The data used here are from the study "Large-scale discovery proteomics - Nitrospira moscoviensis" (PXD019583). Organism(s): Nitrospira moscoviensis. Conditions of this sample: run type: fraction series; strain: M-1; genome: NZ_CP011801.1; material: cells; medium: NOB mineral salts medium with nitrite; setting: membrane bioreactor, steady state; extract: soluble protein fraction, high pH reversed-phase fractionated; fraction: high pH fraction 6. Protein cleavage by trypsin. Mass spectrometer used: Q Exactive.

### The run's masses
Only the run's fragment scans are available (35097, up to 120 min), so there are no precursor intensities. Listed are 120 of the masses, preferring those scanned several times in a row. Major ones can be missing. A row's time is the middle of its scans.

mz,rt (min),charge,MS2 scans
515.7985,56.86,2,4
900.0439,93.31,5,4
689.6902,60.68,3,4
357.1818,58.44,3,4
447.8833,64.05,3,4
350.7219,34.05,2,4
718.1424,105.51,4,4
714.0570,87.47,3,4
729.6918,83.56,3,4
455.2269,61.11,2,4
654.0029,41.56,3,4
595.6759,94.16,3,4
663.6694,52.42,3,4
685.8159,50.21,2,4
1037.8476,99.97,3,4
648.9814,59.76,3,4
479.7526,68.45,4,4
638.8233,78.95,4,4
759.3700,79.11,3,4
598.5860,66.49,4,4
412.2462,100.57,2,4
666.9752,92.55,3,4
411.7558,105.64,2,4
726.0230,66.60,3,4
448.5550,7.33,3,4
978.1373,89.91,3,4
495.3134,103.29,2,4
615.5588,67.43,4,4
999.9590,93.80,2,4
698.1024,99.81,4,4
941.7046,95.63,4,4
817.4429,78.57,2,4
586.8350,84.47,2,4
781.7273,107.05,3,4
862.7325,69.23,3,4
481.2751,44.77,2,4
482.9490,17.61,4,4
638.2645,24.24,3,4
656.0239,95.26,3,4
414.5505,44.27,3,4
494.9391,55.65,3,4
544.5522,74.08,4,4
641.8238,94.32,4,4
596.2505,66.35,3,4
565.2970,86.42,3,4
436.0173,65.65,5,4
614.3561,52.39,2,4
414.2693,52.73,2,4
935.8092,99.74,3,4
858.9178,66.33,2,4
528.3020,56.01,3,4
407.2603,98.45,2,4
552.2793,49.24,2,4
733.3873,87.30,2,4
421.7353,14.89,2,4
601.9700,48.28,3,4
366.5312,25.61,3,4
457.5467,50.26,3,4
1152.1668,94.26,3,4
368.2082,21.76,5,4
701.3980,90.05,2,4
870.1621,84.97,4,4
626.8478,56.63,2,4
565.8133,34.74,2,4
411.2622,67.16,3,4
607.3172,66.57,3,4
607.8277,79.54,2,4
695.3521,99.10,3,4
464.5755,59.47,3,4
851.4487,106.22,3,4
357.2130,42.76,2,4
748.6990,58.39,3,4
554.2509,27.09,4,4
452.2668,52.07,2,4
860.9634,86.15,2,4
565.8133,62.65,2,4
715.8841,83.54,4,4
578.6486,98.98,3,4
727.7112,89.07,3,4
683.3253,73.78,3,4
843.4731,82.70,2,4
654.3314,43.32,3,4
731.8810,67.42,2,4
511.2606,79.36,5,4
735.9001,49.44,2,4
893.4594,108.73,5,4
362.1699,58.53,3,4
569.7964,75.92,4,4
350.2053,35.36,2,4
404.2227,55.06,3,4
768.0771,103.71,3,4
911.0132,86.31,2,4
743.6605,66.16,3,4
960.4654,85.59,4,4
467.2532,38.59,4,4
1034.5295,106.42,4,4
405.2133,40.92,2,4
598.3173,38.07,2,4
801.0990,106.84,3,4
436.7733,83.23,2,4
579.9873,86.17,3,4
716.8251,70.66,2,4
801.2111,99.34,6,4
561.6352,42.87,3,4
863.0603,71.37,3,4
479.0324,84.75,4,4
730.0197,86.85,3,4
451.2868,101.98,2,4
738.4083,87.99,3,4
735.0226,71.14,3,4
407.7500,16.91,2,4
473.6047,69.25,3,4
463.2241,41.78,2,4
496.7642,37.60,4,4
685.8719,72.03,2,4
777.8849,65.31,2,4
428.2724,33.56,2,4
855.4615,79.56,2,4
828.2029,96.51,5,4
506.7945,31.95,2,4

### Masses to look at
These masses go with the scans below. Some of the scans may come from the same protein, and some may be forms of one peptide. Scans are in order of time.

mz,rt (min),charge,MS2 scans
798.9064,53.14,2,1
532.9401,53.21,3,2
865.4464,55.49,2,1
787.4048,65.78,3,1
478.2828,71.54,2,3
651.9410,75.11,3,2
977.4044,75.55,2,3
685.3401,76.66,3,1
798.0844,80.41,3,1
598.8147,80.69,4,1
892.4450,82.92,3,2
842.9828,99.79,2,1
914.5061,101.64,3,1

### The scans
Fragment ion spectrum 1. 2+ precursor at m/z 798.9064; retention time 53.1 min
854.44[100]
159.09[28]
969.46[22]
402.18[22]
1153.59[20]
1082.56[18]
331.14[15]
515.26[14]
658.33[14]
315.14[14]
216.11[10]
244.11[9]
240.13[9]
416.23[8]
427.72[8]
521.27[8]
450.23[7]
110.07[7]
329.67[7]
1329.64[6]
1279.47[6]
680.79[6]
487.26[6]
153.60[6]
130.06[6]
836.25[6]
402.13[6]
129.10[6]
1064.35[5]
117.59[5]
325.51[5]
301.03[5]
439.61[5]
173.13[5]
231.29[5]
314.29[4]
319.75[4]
Peptide matches:
1. LSGWAIDPVHATSSR (high)
Protein: DNA mismatch repair protein MutL (mutL, A0A0K2GGW3)
Labelled peaks:
| m/z | ion |
|---|---|
| 110.07 | immonium H |
| 159.09 | immonium W |
| 173.13 | a2 |
| 216.11 | GW-CO internal |
| 240.13 | b3-H2O |
| 244.11 | GW internal |
| 315.14 | GWA internal |
| 331.14 | SGW internal |
| 402.18 | SGWA internal |
| 427.72 | y8++ |
| 450.23 | y4 |
| 515.26 | b5 |
| 521.27 | y5 |
| 658.33 | y6 |
| 854.44 | y8 |
| 969.46 | y9 |
| 1082.56 | y10 |
| 1153.59 | y11 |

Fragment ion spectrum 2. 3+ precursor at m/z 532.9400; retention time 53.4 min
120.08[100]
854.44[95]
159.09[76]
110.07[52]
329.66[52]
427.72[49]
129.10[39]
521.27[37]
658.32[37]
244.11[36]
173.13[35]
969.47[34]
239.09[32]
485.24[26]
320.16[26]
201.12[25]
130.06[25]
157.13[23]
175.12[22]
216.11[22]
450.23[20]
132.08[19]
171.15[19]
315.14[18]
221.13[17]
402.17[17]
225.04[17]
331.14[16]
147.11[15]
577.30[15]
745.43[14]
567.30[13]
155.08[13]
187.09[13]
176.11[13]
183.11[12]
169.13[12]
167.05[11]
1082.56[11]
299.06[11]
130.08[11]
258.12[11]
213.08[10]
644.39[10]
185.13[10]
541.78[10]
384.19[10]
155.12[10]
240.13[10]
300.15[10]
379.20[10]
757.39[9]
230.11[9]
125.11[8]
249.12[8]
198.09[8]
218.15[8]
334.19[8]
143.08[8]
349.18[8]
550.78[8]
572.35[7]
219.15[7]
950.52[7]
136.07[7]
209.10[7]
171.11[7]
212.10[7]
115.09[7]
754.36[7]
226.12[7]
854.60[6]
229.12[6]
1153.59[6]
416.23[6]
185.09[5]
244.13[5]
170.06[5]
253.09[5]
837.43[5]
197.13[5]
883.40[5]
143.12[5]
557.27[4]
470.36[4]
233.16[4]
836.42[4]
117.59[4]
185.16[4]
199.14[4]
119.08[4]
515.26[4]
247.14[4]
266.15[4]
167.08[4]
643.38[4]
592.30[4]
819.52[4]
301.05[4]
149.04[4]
The same neutral mass as scan 1, at another charge and at about the same time. Recurring here: that scan's y4, y5, y6, y8, y8++, y9, y10 and y11.
Peptide matches:
1. LSGWAIDPVHATSSR (high)
Protein: DNA mismatch repair protein MutL (mutL, A0A0K2GGW3)
Labelled peaks:
| m/z | ion |
|---|---|
| 110.07 | immonium H |
| 157.13 | AI-CO internal |
| 159.09 | immonium W |
| 169.13 | PV-CO internal |
| 173.13 | a2 |
| 175.12 | y1 |
| 183.11 | b2-H2O |
| 185.09 | DP-CO internal |
| 185.13 | AI internal |
| 197.13 | PV internal |
| 201.12 | b2 |
| 209.10 | HA internal |
| 213.08 | DP internal |
| 216.11 | GW-CO internal |
| 229.12 | ID internal |
| 240.13 | b3-H2O |
| 244.11 | GW internal |
| 258.12 | WA internal |
| 300.15 | AID internal |
| 315.14 | GWA internal |
| 329.66 | y6++ |
| 331.14 | SGW internal |
| 334.19 | PVH internal |
| 349.18 | y3 |
| 379.20 | y7++ |
| 402.17 | SGWA internal |
| 427.72 | y8++ |
| 450.23 | y4 |
| 485.24 | y9++ |
| 515.26 | b5 |
| 521.27 | y5 |
| 541.78 | y10++ |
| 577.30 | y11++ |
| 658.32 | y6 |
| 757.39 | y7 |
| 837.43 | y8-NH3 |
| 854.44 | y8 |
| 969.47 | y9 |
| 1082.56 | y10 |
| 1153.59 | y11 |

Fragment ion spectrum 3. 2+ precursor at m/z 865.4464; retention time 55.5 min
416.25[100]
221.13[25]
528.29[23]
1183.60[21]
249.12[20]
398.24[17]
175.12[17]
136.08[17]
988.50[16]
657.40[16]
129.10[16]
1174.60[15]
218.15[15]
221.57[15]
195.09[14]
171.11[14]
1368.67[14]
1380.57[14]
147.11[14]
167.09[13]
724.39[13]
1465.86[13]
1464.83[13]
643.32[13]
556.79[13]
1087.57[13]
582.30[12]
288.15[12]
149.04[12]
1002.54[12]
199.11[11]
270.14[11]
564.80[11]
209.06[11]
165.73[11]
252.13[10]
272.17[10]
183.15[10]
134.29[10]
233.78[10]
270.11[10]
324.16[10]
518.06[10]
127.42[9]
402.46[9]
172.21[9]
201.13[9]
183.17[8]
Peptide matches:
1. TFLGHSVAVEAAMPTAK (high)
Protein: DNA mismatch repair protein MutL (mutL, A0A0K2GGW3)
Labelled peaks:
| m/z | ion |
|---|---|
| 129.10 | y1-H2O |
| 147.11 | y1 |
| 167.09 | GH-CO internal |
| 171.11 | LG internal |
| 195.09 | GH internal |
| 199.11 | PT internal |
| 201.13 | y2-NH3 |
| 218.15 | y2 |
| 221.13 | a2 |
| 249.12 | b2 |
| 324.16 | HSV internal |
| 398.24 | y4-H2O |
| 416.25 | y4 |
| 556.79 | b11++ |
| 643.32 | b6 |
| 724.39 | b7-H2O |
| 988.50 | y10 |
| 1087.57 | y11 |
| 1174.60 | y12 |
| 1183.60 | b12 |
| 1368.67 | y14 |

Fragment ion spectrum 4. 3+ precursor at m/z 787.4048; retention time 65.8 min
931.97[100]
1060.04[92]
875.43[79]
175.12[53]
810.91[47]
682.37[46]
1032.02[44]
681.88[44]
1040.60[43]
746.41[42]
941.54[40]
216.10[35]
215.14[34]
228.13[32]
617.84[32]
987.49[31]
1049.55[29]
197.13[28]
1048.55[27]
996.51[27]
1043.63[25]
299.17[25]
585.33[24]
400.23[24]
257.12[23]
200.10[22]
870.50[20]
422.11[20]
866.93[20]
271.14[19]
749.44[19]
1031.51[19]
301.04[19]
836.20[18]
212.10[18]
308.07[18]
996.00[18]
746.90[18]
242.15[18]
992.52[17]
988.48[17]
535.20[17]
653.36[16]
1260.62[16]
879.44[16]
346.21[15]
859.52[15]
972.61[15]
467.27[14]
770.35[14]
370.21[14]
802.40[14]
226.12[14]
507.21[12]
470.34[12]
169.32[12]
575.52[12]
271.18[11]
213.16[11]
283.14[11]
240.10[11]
Peptide matches:
1. AAVGAQLEEEGAGPAGWPLRPQR (high)
Protein: Thiamine pyrophosphate enzyme, central domain family (NITMOv2_4047, A0A0K2GHN4)
Labelled peaks:
| m/z | ion |
|---|---|
| 175.12 | y1 |
| 200.10 | AQ internal |
| 226.12 | PQ internal |
| 228.13 | AVG internal |
| 242.15 | b3 |
| 257.12 | GAQ internal |
| 271.18 | a4 |
| 283.14 | GAGP internal |
| 299.17 | b4 |
| 370.21 | b5 |
| 400.23 | y3 |
| 617.84 | y11++ |
| 653.36 | y12++ |
| 681.88 | y13++ |
| 682.37 | y13++ 13C |
| 749.44 | y6-NH3 |
| 802.40 | y15-NH3++ |
| 810.91 | y15++ |
| 866.93 | y16-NH3++ |
| 875.43 | y16++ |
| 931.97 | y17++ |
| 987.49 | y18-NH3++ |
| 996.00 | y18++ |
| 1031.51 | y19++ |
| 1032.02 | y19++ 13C |
| 1060.04 | y20++ |

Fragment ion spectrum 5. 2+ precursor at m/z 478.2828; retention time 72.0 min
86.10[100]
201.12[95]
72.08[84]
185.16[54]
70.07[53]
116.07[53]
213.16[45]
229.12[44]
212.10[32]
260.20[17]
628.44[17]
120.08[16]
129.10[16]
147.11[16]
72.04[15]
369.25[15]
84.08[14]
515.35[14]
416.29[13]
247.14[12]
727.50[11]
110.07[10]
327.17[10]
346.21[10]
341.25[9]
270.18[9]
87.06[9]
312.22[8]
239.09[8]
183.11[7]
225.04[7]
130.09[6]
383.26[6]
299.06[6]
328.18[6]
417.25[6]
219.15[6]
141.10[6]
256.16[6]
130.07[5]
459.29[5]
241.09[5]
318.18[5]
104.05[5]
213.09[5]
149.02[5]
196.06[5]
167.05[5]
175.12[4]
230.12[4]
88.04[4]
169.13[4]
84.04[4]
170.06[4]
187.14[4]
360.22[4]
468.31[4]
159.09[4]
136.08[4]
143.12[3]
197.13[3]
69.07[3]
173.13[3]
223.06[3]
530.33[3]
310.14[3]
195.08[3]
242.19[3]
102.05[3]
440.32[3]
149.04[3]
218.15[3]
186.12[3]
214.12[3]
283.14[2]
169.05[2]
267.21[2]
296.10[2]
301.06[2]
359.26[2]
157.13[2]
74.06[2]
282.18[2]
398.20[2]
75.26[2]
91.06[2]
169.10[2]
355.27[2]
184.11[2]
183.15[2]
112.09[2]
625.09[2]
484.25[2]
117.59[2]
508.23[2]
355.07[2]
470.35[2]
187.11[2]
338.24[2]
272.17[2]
Peptide matches:
1. VLVFVAPNP (high)
Protein: Cupin type-2 domain-containing protein (NITMOv2_3236, A0A0K2GFA1)
Labelled peaks:
| m/z | ion |
|---|---|
| 70.07 | immonium P |
| 72.08 | immonium V |
| 86.10 | immonium L/I |
| 87.06 | immonium N |
| 116.07 | y1 |
| 120.08 | immonium F |
| 141.10 | AP-CO internal |
| 169.10 | AP internal |
| 185.16 | a2 |
| 212.10 | y2-H2O |
| 213.09 | y2-NH3 |
| 213.16 | b2 |
| 219.15 | VF-CO internal |
| 230.12 | y2 |
| 247.14 | VF internal |
| 283.14 | APN internal |
| 310.14 | y3-NH3 |
| 312.22 | b3 |
| 318.18 | FVA internal |
| 327.17 | y3 |
| 346.21 | VFV internal |
| 360.22 | LVF internal |
| 398.20 | y4 |
| 417.25 | VFVA internal |
| 459.29 | b4 |
Probably co-isolated: DLVLVGVLK, charge 2, m/z 478.31; its peaks: y1 147.11, b2 229.12, y2 260.20, b3 328.18, y3 359.26, y4 416.29, y5 515.35, y6 628.44, y7 727.50

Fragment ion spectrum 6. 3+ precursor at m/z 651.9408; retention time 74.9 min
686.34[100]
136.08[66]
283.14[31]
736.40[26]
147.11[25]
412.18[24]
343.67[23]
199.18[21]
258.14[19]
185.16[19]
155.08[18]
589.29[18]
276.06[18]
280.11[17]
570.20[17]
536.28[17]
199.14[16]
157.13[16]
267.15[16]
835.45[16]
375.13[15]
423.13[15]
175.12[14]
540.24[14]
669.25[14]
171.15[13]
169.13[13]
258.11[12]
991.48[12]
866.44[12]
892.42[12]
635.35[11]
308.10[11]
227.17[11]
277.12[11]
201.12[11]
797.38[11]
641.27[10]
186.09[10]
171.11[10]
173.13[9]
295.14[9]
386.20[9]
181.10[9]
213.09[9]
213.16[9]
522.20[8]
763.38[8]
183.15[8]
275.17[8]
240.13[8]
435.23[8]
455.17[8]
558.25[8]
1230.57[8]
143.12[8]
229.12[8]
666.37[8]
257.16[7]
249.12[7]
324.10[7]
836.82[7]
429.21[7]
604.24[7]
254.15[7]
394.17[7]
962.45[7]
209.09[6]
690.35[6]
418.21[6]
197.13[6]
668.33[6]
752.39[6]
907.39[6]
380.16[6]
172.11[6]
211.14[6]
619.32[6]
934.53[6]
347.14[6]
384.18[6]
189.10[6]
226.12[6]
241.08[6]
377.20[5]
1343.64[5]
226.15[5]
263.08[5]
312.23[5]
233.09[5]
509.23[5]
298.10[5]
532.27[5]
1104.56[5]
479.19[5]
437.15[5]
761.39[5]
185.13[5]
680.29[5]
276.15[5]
Peptide matches:
1. FFC(cam)DVYC(cam)FEPGQEQK (high)
Protein: Cupin type-2 domain-containing protein (NITMOv2_3236, A0A0K2GFA1)
Labelled peaks:
| m/z | ion |
|---|---|
| 136.08 | immonium Y |
| 147.11 | y1 |
| 257.16 | y2-H2O |
| 258.14 | y2-NH3 |
| 267.15 | a2 |
| 275.17 | y2 |
| 283.14 | PGQ internal |
| 295.14 | b2 |
| 343.67 | y6++ |
| 375.13 | C(cam)DV internal |
| 386.20 | y3-H2O |
| 412.18 | EPGQ internal |
| 423.13 | FC(cam)D internal |
| 437.15 | C(cam)FE internal |
| 455.17 | b3 |
| 532.27 | y4 |
| 540.24 | PGQEQ internal |
| 570.20 | b4 |
| 589.29 | y5 |
| 668.33 | y6-H2O |
| 686.34 | y6 |
| 797.38 | y7-H2O |
| 962.45 | y8 |

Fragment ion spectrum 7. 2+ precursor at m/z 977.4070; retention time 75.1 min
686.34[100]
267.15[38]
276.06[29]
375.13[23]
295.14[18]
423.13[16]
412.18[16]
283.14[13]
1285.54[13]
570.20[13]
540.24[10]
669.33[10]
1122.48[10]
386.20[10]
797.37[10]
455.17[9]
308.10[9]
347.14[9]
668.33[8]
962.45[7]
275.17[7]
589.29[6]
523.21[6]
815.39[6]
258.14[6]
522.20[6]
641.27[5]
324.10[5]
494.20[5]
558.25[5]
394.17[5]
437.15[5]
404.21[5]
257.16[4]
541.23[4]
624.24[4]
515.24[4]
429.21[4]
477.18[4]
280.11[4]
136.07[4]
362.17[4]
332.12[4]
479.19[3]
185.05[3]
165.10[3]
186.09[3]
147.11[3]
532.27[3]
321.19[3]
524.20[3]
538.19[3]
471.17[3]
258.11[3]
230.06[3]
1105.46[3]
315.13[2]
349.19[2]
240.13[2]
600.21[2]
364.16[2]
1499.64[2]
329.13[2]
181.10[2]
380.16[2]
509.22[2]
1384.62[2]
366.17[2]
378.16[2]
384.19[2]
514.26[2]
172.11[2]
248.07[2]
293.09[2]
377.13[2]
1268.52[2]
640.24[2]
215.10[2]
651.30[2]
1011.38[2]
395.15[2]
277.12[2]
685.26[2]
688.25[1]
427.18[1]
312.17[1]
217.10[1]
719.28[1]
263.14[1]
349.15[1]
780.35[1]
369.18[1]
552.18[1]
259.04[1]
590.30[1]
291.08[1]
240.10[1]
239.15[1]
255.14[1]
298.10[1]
Same neutral mass as scan 6, at another charge and at about the same time. Recurring here: scan 6's b3, b4, y1, y2, y4, y5, y6 and y8.
Peptide matches:
1. FFC(cam)DVYC(cam)FEPGQEQK (high)
Protein: Cupin type-2 domain-containing protein (NITMOv2_3236, A0A0K2GFA1)
Labelled peaks:
| m/z | ion |
|---|---|
| 136.07 | immonium Y |
| 147.11 | y1 |
| 186.09 | GQ internal |
| 215.10 | DV internal |
| 240.10 | QE-H2O internal |
| 248.07 | C(cam)D-CO internal |
| 257.16 | y2-H2O |
| 258.11 | QE internal |
| 258.14 | y2-NH3 |
| 263.14 | VY internal |
| 267.15 | a2 |
| 275.17 | y2 |
| 276.06 | C(cam)D internal |
| 277.12 | FE internal |
| 280.11 | FC(cam)-CO internal |
| 283.14 | PGQ internal |
| 295.14 | b2 |
| 308.10 | FC(cam) internal |
| 315.13 | GQE internal |
| 324.10 | YC(cam) internal |
| 375.13 | C(cam)DV internal |
| 378.16 | DVY internal |
| 386.20 | y3-H2O |
| 404.21 | y3 |
| 412.18 | EPGQ internal |
| 423.13 | FC(cam)D internal |
| 427.18 | a3 |
| 437.15 | C(cam)FE internal |
| 455.17 | b3 |
| 471.17 | YC(cam)F internal |
| 514.26 | y4-H2O |
| 515.24 | y4-NH3 |
| 522.20 | FC(cam)DV internal |
| 532.27 | y4 |
| 538.19 | C(cam)DVY internal |
| 540.24 | PGQEQ internal |
| 552.18 | b4-H2O |
| 570.20 | b4 |
| 589.29 | y5 |
| 600.21 | YC(cam)FE internal |
| 668.33 | y6-H2O |
| 686.34 | y6 |
| 797.37 | y7-H2O |
| 815.39 | y7 |
| 962.45 | y8 |
| 1105.46 | y9-NH3 |
| 1122.48 | y9 |
| 1268.52 | y10-NH3 |
| 1285.54 | y10 |
| 1384.62 | y11 |
| 1499.64 | y12 |

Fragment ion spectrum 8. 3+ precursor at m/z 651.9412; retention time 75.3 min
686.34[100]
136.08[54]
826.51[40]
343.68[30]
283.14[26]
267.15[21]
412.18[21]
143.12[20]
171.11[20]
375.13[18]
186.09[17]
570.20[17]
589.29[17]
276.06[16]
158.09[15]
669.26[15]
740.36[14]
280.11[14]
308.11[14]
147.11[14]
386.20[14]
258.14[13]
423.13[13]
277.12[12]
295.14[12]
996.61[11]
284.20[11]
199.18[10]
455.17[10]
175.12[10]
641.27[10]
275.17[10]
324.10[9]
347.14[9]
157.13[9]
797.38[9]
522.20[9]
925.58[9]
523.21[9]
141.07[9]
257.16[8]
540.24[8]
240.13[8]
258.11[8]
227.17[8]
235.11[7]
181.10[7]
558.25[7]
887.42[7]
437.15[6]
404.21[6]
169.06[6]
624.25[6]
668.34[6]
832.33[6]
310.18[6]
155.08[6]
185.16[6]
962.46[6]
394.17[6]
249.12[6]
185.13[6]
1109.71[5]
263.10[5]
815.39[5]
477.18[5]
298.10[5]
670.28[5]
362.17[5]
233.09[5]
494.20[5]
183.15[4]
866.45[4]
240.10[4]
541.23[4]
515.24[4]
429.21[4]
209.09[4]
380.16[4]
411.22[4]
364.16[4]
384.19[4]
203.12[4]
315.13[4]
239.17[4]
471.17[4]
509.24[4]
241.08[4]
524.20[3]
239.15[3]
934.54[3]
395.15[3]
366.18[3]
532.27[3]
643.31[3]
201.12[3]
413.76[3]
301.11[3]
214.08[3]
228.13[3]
The same precursor as scan 6 and at about the same time. Recurring here: scan 6's b4, y1, y2, y4, y5, y6, y6++ and y8.
Peptide matches:
1. FFC(cam)DVYC(cam)FEPGQEQK (high)
Protein: Cupin type-2 domain-containing protein (NITMOv2_3236, A0A0K2GFA1)
Labelled peaks:
| m/z | ion |
|---|---|
| 136.08 | immonium Y |
| 147.11 | y1 |
| 257.16 | y2-H2O |
| 258.14 | y2-NH3 |
| 267.15 | a2 |
| 275.17 | y2 |
| 283.14 | PGQ internal |
| 295.14 | b2 |
| 315.13 | GQE internal |
| 343.68 | y6++ |
| 375.13 | C(cam)DV internal |
| 386.20 | y3-H2O |
| 404.21 | y3 |
| 412.18 | EPGQ internal |
| 437.15 | C(cam)FE internal |
| 455.17 | b3 |
| 471.17 | YC(cam)F internal |
| 515.24 | y4-NH3 |
| 522.20 | FC(cam)DV internal |
| 532.27 | y4 |
| 540.24 | PGQEQ internal |
| 570.20 | b4 |
| 589.29 | y5 |
| 641.27 | a5 |
| 668.34 | y6-H2O |
| 669.26 | b5 |
| 686.34 | y6 |
| 797.38 | y7-H2O |
| 815.39 | y7 |
| 832.33 | b6 |
| 962.46 | y8 |
Probably co-isolated: NADFFDTEKFPTMTYK, charge 3, m/z 652.30; its peaks: b2 186.09, b3 301.11, y2 310.18, y3 411.22, y5 643.31, y6 740.36, y7 887.42

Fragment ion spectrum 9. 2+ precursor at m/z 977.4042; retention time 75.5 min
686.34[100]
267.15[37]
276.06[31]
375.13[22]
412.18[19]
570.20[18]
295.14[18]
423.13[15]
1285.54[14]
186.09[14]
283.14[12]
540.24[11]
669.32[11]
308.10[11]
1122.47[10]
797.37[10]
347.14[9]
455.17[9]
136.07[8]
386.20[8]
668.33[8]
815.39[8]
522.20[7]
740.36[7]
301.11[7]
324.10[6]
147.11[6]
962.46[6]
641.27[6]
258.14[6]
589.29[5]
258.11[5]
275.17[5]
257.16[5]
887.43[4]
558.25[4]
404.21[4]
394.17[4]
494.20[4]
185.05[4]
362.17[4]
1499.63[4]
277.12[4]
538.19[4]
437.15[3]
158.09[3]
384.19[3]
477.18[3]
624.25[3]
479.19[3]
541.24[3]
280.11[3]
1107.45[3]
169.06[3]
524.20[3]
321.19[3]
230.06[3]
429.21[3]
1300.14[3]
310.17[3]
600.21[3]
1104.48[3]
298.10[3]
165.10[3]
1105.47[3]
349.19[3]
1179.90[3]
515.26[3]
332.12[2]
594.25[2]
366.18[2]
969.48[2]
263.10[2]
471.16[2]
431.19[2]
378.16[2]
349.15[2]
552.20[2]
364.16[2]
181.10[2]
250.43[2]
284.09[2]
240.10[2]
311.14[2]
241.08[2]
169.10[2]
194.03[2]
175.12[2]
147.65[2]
Same precursor as scan 7 and at about the same time. Recurring here: that scan's y3, y5, y6, y7, y8, y9, y10 and y12.
Peptide matches:
1. FFC(cam)DVYC(cam)FEPGQEQK (high)
Protein: Cupin type-2 domain-containing protein (NITMOv2_3236, A0A0K2GFA1)
Labelled peaks:
| m/z | ion |
|---|---|
| 136.07 | immonium Y |
| 147.11 | y1 |
| 158.09 | GQ-CO internal |
| 186.09 | GQ internal |
| 240.10 | QE-H2O internal |
| 257.16 | y2-H2O |
| 258.11 | QE internal |
| 258.14 | y2-NH3 |
| 267.15 | a2 |
| 275.17 | y2 |
| 276.06 | C(cam)D internal |
| 277.12 | FE internal |
| 280.11 | FC(cam)-CO internal |
| 283.14 | PGQ internal |
| 295.14 | b2 |
| 308.10 | FC(cam) internal |
| 324.10 | YC(cam) internal |
| 375.13 | C(cam)DV internal |
| 378.16 | DVY internal |
| 386.20 | y3-H2O |
| 404.21 | y3 |
| 412.18 | EPGQ internal |
| 423.13 | FC(cam)D internal |
| 431.19 | FEPG internal |
| 437.15 | C(cam)FE internal |
| 455.17 | b3 |
| 471.16 | YC(cam)F internal |
| 538.19 | C(cam)DVY internal |
| 552.20 | b4-H2O |
| 570.20 | b4 |
| 589.29 | y5 |
| 600.21 | YC(cam)FE internal |
| 668.33 | y6-H2O |
| 669.32 | y6-NH3 |
| 686.34 | y6 |
| 797.37 | y7-H2O |
| 815.39 | y7 |
| 962.46 | y8 |
| 1104.48 | y9-H2O |
| 1105.47 | y9-NH3 |
| 1122.47 | y9 |
| 1285.54 | y10 |
| 1499.63 | y12 |

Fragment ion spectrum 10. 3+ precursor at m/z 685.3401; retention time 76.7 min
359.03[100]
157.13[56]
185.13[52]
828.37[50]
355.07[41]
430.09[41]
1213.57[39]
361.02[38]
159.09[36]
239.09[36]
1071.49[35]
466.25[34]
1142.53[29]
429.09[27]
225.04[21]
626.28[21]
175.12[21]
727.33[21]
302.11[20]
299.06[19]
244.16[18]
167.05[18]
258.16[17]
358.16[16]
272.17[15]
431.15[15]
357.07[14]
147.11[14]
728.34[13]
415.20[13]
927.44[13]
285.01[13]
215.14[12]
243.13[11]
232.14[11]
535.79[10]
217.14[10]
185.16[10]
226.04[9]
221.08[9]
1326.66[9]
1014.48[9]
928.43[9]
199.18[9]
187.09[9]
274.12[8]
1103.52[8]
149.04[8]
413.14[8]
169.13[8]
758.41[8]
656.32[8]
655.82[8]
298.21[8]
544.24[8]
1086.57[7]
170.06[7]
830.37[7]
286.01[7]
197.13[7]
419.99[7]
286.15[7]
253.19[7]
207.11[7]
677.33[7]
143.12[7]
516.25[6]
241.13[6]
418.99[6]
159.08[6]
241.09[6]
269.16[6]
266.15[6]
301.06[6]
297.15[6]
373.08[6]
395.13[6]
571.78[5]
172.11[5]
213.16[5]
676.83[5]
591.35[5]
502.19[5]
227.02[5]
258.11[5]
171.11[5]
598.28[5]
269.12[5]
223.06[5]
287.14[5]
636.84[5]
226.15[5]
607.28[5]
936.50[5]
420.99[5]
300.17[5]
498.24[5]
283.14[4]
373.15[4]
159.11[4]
Peptide matches:
1. ALIEDWIAAGSVTTC(cam)PHGR (high)
Protein: DNA mismatch repair protein MutL (mutL, A0A0K2GGW3)
Labelled peaks:
| m/z | ion |
|---|---|
| 157.13 | a2 |
| 159.09 | immonium W |
| 175.12 | y1 |
| 185.13 | b2 |
| 232.14 | y2 |
| 287.14 | AAGS internal |
| 298.21 | b3 |
| 358.16 | IED internal |
| 413.14 | EDW-H2O internal |
| 415.20 | DWI internal |
| 431.15 | EDW internal |
| 466.25 | y4 |
| 544.24 | IEDW internal |
| 571.78 | y11++ |
| 598.28 | y12-H2O++ |
| 607.28 | y12++ |
| 626.28 | y5 |
| 727.33 | y6 |
| 828.37 | y7 |
| 927.44 | y8 |
| 1014.48 | y9 |
| 1071.49 | y10 |
| 1142.53 | y11 |
| 1213.57 | y12 |
| 1326.66 | y13 |

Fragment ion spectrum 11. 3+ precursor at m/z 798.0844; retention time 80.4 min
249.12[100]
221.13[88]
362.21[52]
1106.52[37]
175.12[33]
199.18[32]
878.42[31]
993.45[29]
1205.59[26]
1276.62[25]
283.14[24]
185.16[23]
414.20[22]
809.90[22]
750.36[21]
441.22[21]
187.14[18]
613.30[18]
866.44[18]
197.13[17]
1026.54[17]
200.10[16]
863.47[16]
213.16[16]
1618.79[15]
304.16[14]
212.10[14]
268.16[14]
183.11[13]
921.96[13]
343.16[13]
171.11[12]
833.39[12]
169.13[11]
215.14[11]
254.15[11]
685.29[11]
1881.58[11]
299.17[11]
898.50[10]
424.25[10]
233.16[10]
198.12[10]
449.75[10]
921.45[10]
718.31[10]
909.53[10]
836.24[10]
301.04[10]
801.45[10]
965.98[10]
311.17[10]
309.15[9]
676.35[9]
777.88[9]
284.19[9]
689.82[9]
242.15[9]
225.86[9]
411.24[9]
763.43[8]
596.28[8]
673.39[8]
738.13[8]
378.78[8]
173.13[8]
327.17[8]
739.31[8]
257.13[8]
Peptide matches:
1. TFLVAQIGGDLAVIDQHTAHER picked at isotope +1 (high)
Protein: DNA mismatch repair protein MutL (mutL, A0A0K2GGW3)
Labelled peaks:
| m/z | ion |
|---|---|
| 171.11 | VA internal |
| 175.12 | y1 |
| 185.16 | LV-CO internal |
| 200.10 | AQ internal |
| 213.16 | LV internal |
| 221.13 | a2 |
| 242.15 | QI internal |
| 249.12 | b2 |
| 284.19 | LVA internal |
| 299.17 | VAQ internal |
| 304.16 | y2 |
| 343.16 | IGGD internal |
| 362.21 | b3 |
| 441.22 | y3 |
| 613.30 | y5 |
| 750.36 | y6 |
| 809.90 | y15++ |
| 866.44 | y16++ |
| 878.42 | y7 |
| 921.45 | y17-H2O++ |
| 921.96 | y17-NH3++ |
| 965.98 | y18++ |
| 993.45 | y8 |
| 1106.52 | y9 |
| 1205.59 | y10 |
| 1276.62 | y11 |
| 1618.79 | y15 |

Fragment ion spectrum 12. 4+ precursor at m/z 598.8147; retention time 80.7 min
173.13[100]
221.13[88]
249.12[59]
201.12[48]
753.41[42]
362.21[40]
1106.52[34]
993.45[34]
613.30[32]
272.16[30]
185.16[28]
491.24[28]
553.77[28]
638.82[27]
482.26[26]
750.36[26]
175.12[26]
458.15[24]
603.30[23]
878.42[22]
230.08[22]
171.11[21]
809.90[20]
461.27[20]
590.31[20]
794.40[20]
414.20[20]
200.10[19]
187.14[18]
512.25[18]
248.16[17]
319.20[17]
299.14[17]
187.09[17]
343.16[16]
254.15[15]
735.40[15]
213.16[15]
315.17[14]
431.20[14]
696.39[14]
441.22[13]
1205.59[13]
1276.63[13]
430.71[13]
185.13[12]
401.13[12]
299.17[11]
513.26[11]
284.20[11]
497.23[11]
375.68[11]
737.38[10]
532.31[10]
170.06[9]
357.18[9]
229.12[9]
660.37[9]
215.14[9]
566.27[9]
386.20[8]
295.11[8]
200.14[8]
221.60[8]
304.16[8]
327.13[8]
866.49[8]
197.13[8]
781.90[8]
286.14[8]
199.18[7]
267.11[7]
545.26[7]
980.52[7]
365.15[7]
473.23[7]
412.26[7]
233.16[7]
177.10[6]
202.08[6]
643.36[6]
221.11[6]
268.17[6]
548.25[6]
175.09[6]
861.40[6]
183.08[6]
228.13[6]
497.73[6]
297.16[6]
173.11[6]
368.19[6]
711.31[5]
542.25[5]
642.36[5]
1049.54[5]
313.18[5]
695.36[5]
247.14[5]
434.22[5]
Peptide matches:
1. TFLVAQIGGDLAVIDQHTAHER picked at isotope +1 (high)
Protein: DNA mismatch repair protein MutL (mutL, A0A0K2GGW3)
Labelled peaks:
| m/z | ion |
|---|---|
| 171.11 | VA internal |
| 175.12 | y1 |
| 185.13 | LA internal |
| 185.16 | LV-CO internal |
| 200.10 | AQ internal |
| 201.12 | DL-CO internal |
| 213.16 | LV internal |
| 221.13 | a2 |
| 228.13 | IGG internal |
| 229.12 | DL internal |
| 230.08 | GGD internal |
| 249.12 | b2 |
| 284.20 | LVA internal |
| 286.14 | GDL internal |
| 299.17 | VAQ internal |
| 304.16 | y2 |
| 313.18 | AQI internal |
| 343.16 | IGGD internal |
| 357.18 | IDQ internal |
| 362.21 | b3 |
| 375.68 | y6++ |
| 412.26 | LVAQ internal |
| 430.71 | y7-H2O++ |
| 431.20 | y7-NH3++ |
| 441.22 | y3 |
| 461.27 | b4 |
| 497.23 | y8++ |
| 512.25 | y4 |
| 532.31 | b5 |
| 553.77 | y9++ |
| 603.30 | y10++ |
| 613.30 | y5 |
| 638.82 | y11++ |
| 642.36 | b6-H2O |
| 643.36 | b6-H2O 13C |
| 660.37 | b6 |
| 695.36 | y12++ |
| 750.36 | y6 |
| 809.90 | y15++ |
| 861.40 | y7-NH3 |
| 878.42 | y7 |
| 993.45 | y8 |
| 1106.52 | y9 |
| 1205.59 | y10 |
| 1276.63 | y11 |

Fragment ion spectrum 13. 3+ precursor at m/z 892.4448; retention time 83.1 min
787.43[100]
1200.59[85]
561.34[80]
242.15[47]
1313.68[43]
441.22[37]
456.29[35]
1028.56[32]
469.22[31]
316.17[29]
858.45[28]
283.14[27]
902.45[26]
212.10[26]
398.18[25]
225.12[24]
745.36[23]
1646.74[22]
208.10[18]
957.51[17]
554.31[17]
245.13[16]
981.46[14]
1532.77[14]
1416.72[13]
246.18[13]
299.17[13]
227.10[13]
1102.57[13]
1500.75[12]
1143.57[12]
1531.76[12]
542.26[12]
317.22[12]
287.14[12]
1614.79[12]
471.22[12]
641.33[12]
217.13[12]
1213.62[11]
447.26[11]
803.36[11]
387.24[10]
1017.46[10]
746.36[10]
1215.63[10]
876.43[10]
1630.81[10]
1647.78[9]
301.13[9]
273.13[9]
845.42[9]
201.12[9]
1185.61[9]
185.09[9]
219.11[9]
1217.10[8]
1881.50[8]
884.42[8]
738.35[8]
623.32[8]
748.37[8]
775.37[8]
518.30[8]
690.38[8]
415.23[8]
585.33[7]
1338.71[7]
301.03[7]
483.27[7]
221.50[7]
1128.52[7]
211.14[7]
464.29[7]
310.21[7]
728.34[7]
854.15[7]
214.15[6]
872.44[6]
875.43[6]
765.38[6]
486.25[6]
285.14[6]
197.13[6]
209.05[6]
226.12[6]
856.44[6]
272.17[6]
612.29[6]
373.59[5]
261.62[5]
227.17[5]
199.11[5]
Peptide matches:
1. IQGTGTTTFHVN(deam)GGSISLDPEPFAVK picked at isotope +1 (fairly high)
Protein: Uncharacterized protein (NITMOv2_4834, A0A0K2GKQ2)
Labelled peaks:
| m/z | ion |
|---|---|
| 214.15 | a2 |
| 225.12 | b2-NH3 |
| 242.15 | b2 |
| 246.18 | y2 |
| 299.17 | b3 |
| 316.17 | PFA internal |
| 317.22 | y3 |
| 415.23 | PFAV internal |
| 447.26 | y4-NH3 |
| 464.29 | y4 |
| 471.22 | PEPF internal |
| 542.26 | PEPFA internal |
| 561.34 | y5 |
| 641.33 | b7-H2O |
| 690.38 | y6 |
| 787.43 | y7 |
| 902.45 | y8 |
| 1102.57 | y10 |
| 1143.57 | b11 |
| 1217.10 | y24++ |
| 1416.72 | y14 |
| 1531.76 | y15 |
| 1532.77 | y15 13C |
| 1630.81 | y16 |

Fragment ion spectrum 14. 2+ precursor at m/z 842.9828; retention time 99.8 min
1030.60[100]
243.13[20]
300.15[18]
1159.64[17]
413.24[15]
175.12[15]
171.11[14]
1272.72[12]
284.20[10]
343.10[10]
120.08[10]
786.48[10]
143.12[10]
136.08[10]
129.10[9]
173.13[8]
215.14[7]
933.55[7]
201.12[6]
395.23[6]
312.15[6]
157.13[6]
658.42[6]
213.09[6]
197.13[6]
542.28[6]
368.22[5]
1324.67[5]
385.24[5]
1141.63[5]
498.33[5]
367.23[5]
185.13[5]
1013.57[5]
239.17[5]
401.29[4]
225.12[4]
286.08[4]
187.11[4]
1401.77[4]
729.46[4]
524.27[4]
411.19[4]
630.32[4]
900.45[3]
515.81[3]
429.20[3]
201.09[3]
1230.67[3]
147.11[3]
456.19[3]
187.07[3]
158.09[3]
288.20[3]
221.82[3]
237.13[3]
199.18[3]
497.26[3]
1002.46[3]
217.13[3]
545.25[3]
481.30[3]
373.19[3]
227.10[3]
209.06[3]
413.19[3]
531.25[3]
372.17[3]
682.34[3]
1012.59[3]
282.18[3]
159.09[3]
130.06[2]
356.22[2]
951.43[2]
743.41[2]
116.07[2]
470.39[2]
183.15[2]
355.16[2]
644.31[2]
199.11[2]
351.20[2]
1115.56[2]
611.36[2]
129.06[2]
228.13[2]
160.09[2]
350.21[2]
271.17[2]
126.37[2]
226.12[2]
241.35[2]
Peptide matches:
1. LGLELEPFGASAVLLR (high)
Protein: DNA mismatch repair protein MutL (mutL, A0A0K2GGW3)
Labelled peaks:
| m/z | ion |
|---|---|
| 120.08 | immonium F |
| 129.06 | GA internal |
| 143.12 | a2 |
| 158.09 | y1-NH3 |
| 171.11 | b2 |
| 175.12 | y1 |
| 199.11 | EP-CO internal |
| 215.14 | LE-CO internal |
| 225.12 | LE-H2O internal |
| 227.10 | EP internal |
| 243.13 | LE internal |
| 271.17 | y2-NH3 |
| 284.20 | b3 |
| 288.20 | y2 |
| 300.15 | GLE internal |
| 356.22 | LEL internal |
| 373.19 | PFGA internal |
| 385.24 | a4 |
| 395.23 | b4-H2O |
| 401.29 | y3 |
| 413.24 | b4 |
| 515.81 | y10++ |
| 531.25 | PFGASA internal |
| 658.42 | y6 |
| 729.46 | y7 |
| 786.48 | y8 |
| 933.55 | y9 |
| 1012.59 | y10-H2O |
| 1013.57 | y10-NH3 |
| 1030.60 | y10 |
| 1141.63 | y11-H2O |
| 1159.64 | y11 |
| 1272.72 | y12 |
| 1401.77 | y13 |

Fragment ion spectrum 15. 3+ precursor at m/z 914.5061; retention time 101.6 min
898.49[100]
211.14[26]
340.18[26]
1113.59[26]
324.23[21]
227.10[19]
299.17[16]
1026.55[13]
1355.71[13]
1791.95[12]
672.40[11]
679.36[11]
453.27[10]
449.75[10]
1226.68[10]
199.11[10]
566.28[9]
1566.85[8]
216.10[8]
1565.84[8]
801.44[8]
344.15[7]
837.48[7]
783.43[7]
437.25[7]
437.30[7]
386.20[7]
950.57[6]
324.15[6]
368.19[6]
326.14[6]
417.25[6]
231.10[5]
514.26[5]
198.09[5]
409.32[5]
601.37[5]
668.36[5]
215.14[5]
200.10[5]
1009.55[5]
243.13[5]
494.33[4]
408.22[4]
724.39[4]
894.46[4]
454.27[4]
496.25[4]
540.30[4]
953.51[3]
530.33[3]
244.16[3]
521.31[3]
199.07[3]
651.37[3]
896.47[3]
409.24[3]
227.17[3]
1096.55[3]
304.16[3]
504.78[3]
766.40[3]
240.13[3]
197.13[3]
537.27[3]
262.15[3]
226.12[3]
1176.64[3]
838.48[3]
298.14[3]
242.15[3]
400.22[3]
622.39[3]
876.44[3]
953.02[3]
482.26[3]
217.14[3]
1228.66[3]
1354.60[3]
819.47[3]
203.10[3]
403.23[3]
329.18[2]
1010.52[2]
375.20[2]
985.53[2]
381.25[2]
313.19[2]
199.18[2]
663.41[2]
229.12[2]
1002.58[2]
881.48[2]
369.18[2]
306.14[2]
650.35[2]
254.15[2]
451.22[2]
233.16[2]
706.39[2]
Peptide matches:
1. GIQSQPLLIPEPIELSQPEAALLER (high)
Protein: DNA mismatch repair protein MutL (mutL, A0A0K2GGW3)
Labelled peaks:
| m/z | ion |
|---|---|
| 198.09 | QS-H2O internal |
| 199.11 | PE-CO internal |
| 199.18 | LL-CO internal |
| 211.14 | PL internal |
| 215.14 | IE-CO internal |
| 216.10 | QS internal |
| 226.12 | QP internal |
| 227.10 | PE internal |
| 227.17 | LL internal |
| 242.15 | IQ internal |
| 243.13 | IE internal |
| 298.14 | PEA internal |
| 299.17 | b3 |
| 304.16 | y2 |
| 306.14 | PEP-H2O internal |
| 324.15 | PEP internal |
| 324.23 | PLL internal |
| 326.14 | QSQ-H2O internal |
| 329.18 | IQS internal |
| 340.18 | IPE internal |
| 344.15 | QSQ internal |
| 368.19 | b4-H2O |
| 369.18 | b4-NH3 |
| 386.20 | b4 |
| 400.22 | y3-NH3 |
| 417.25 | y3 |
| 449.75 | y8++ |
| 453.27 | LIPE internal |
| 482.26 | PEAAL internal |
| 496.25 | b5-H2O |
| 504.78 | y9-H2O++ |
| 514.26 | b5 |
| 530.33 | y4 |
| 540.30 | PIELS internal |
| 566.28 | PEPIE internal |
| 601.37 | y5 |
| 663.41 | PLLIPE internal |
| 668.36 | PIELSQ internal |
| 672.40 | y6 |
| 679.36 | PEPIEL internal |
| 706.39 | b7-H2O |
| 724.39 | b7 |
| 783.43 | y14++ |
| 801.44 | y7 |
| 819.47 | b8-H2O |
| 837.48 | b8 |
| 881.48 | y8-NH3 |
| 896.47 | y16++ |
| 898.49 | y8 |
| 950.57 | b9 |
| 953.02 | y17++ |
| 1009.55 | y18++ |
| 1026.55 | y9 |
| 1096.55 | y10-NH3 |
| 1113.59 | y10 |
| 1176.64 | b11 |
| 1226.68 | y11 |
| 1355.71 | y12 |
| 1565.84 | y14 |
| 1566.85 | y14 13C |
| 1791.95 | y16 |

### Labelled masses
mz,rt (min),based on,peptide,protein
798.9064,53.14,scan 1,LSGWAIDPVHATSSR,mutL
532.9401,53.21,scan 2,LSGWAIDPVHATSSR,mutL
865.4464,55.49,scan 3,TFLGHSVAVEAAMPTAK,mutL
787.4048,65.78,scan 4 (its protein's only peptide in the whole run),AAVGAQLEEEGAGPAGWPLRPQR,"Thiamine pyrophosphate enzyme, central domain family (A0A0K2GHN4) (rests on one peptide)"
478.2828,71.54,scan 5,VLVFVAPNP,Cupin type-2 domain-containing protein (A0A0K2GFA1)
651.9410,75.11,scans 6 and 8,FFC(cam)DVYC(cam)FEPGQEQK,Cupin type-2 domain-containing protein (A0A0K2GFA1)
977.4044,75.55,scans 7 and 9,FFC(cam)DVYC(cam)FEPGQEQK,Cupin type-2 domain-containing protein (A0A0K2GFA1)
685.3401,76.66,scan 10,ALIEDWIAAGSVTTC(cam)PHGR,mutL
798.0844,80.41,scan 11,TFLVAQIGGDLAVIDQHTAHER picked at isotope +1,mutL
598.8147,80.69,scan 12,TFLVAQIGGDLAVIDQHTAHER picked at isotope +1,mutL
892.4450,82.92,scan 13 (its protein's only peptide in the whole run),IQGTGTTTFHVN(deam)GGSISLDPEPFAVK picked at isotope +1,Uncharacterized protein (A0A0K2GKQ2) (rests on one peptide)
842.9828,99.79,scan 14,LGLELEPFGASAVLLR,mutL
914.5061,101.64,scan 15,GIQSQPLLIPEPIELSQPEAALLER,mutL

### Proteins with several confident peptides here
- Scans 1, 2, 3, 10, 11, 12, 14 and 15: 6 peptides of DNA mismatch repair protein MutL (mutL, A0A0K2GGW3). These scans cover residues 221-252, 412-433, 447-471, 479-494 and 555-573 of its 593 residues.
- Scans 5, 6, 7, 8 and 9: 2 peptides of Cupin type-2 domain-containing protein (NITMOv2_3236, A0A0K2GFA1). These scans cover residues 28-42 and 97-105 of its 105 residues.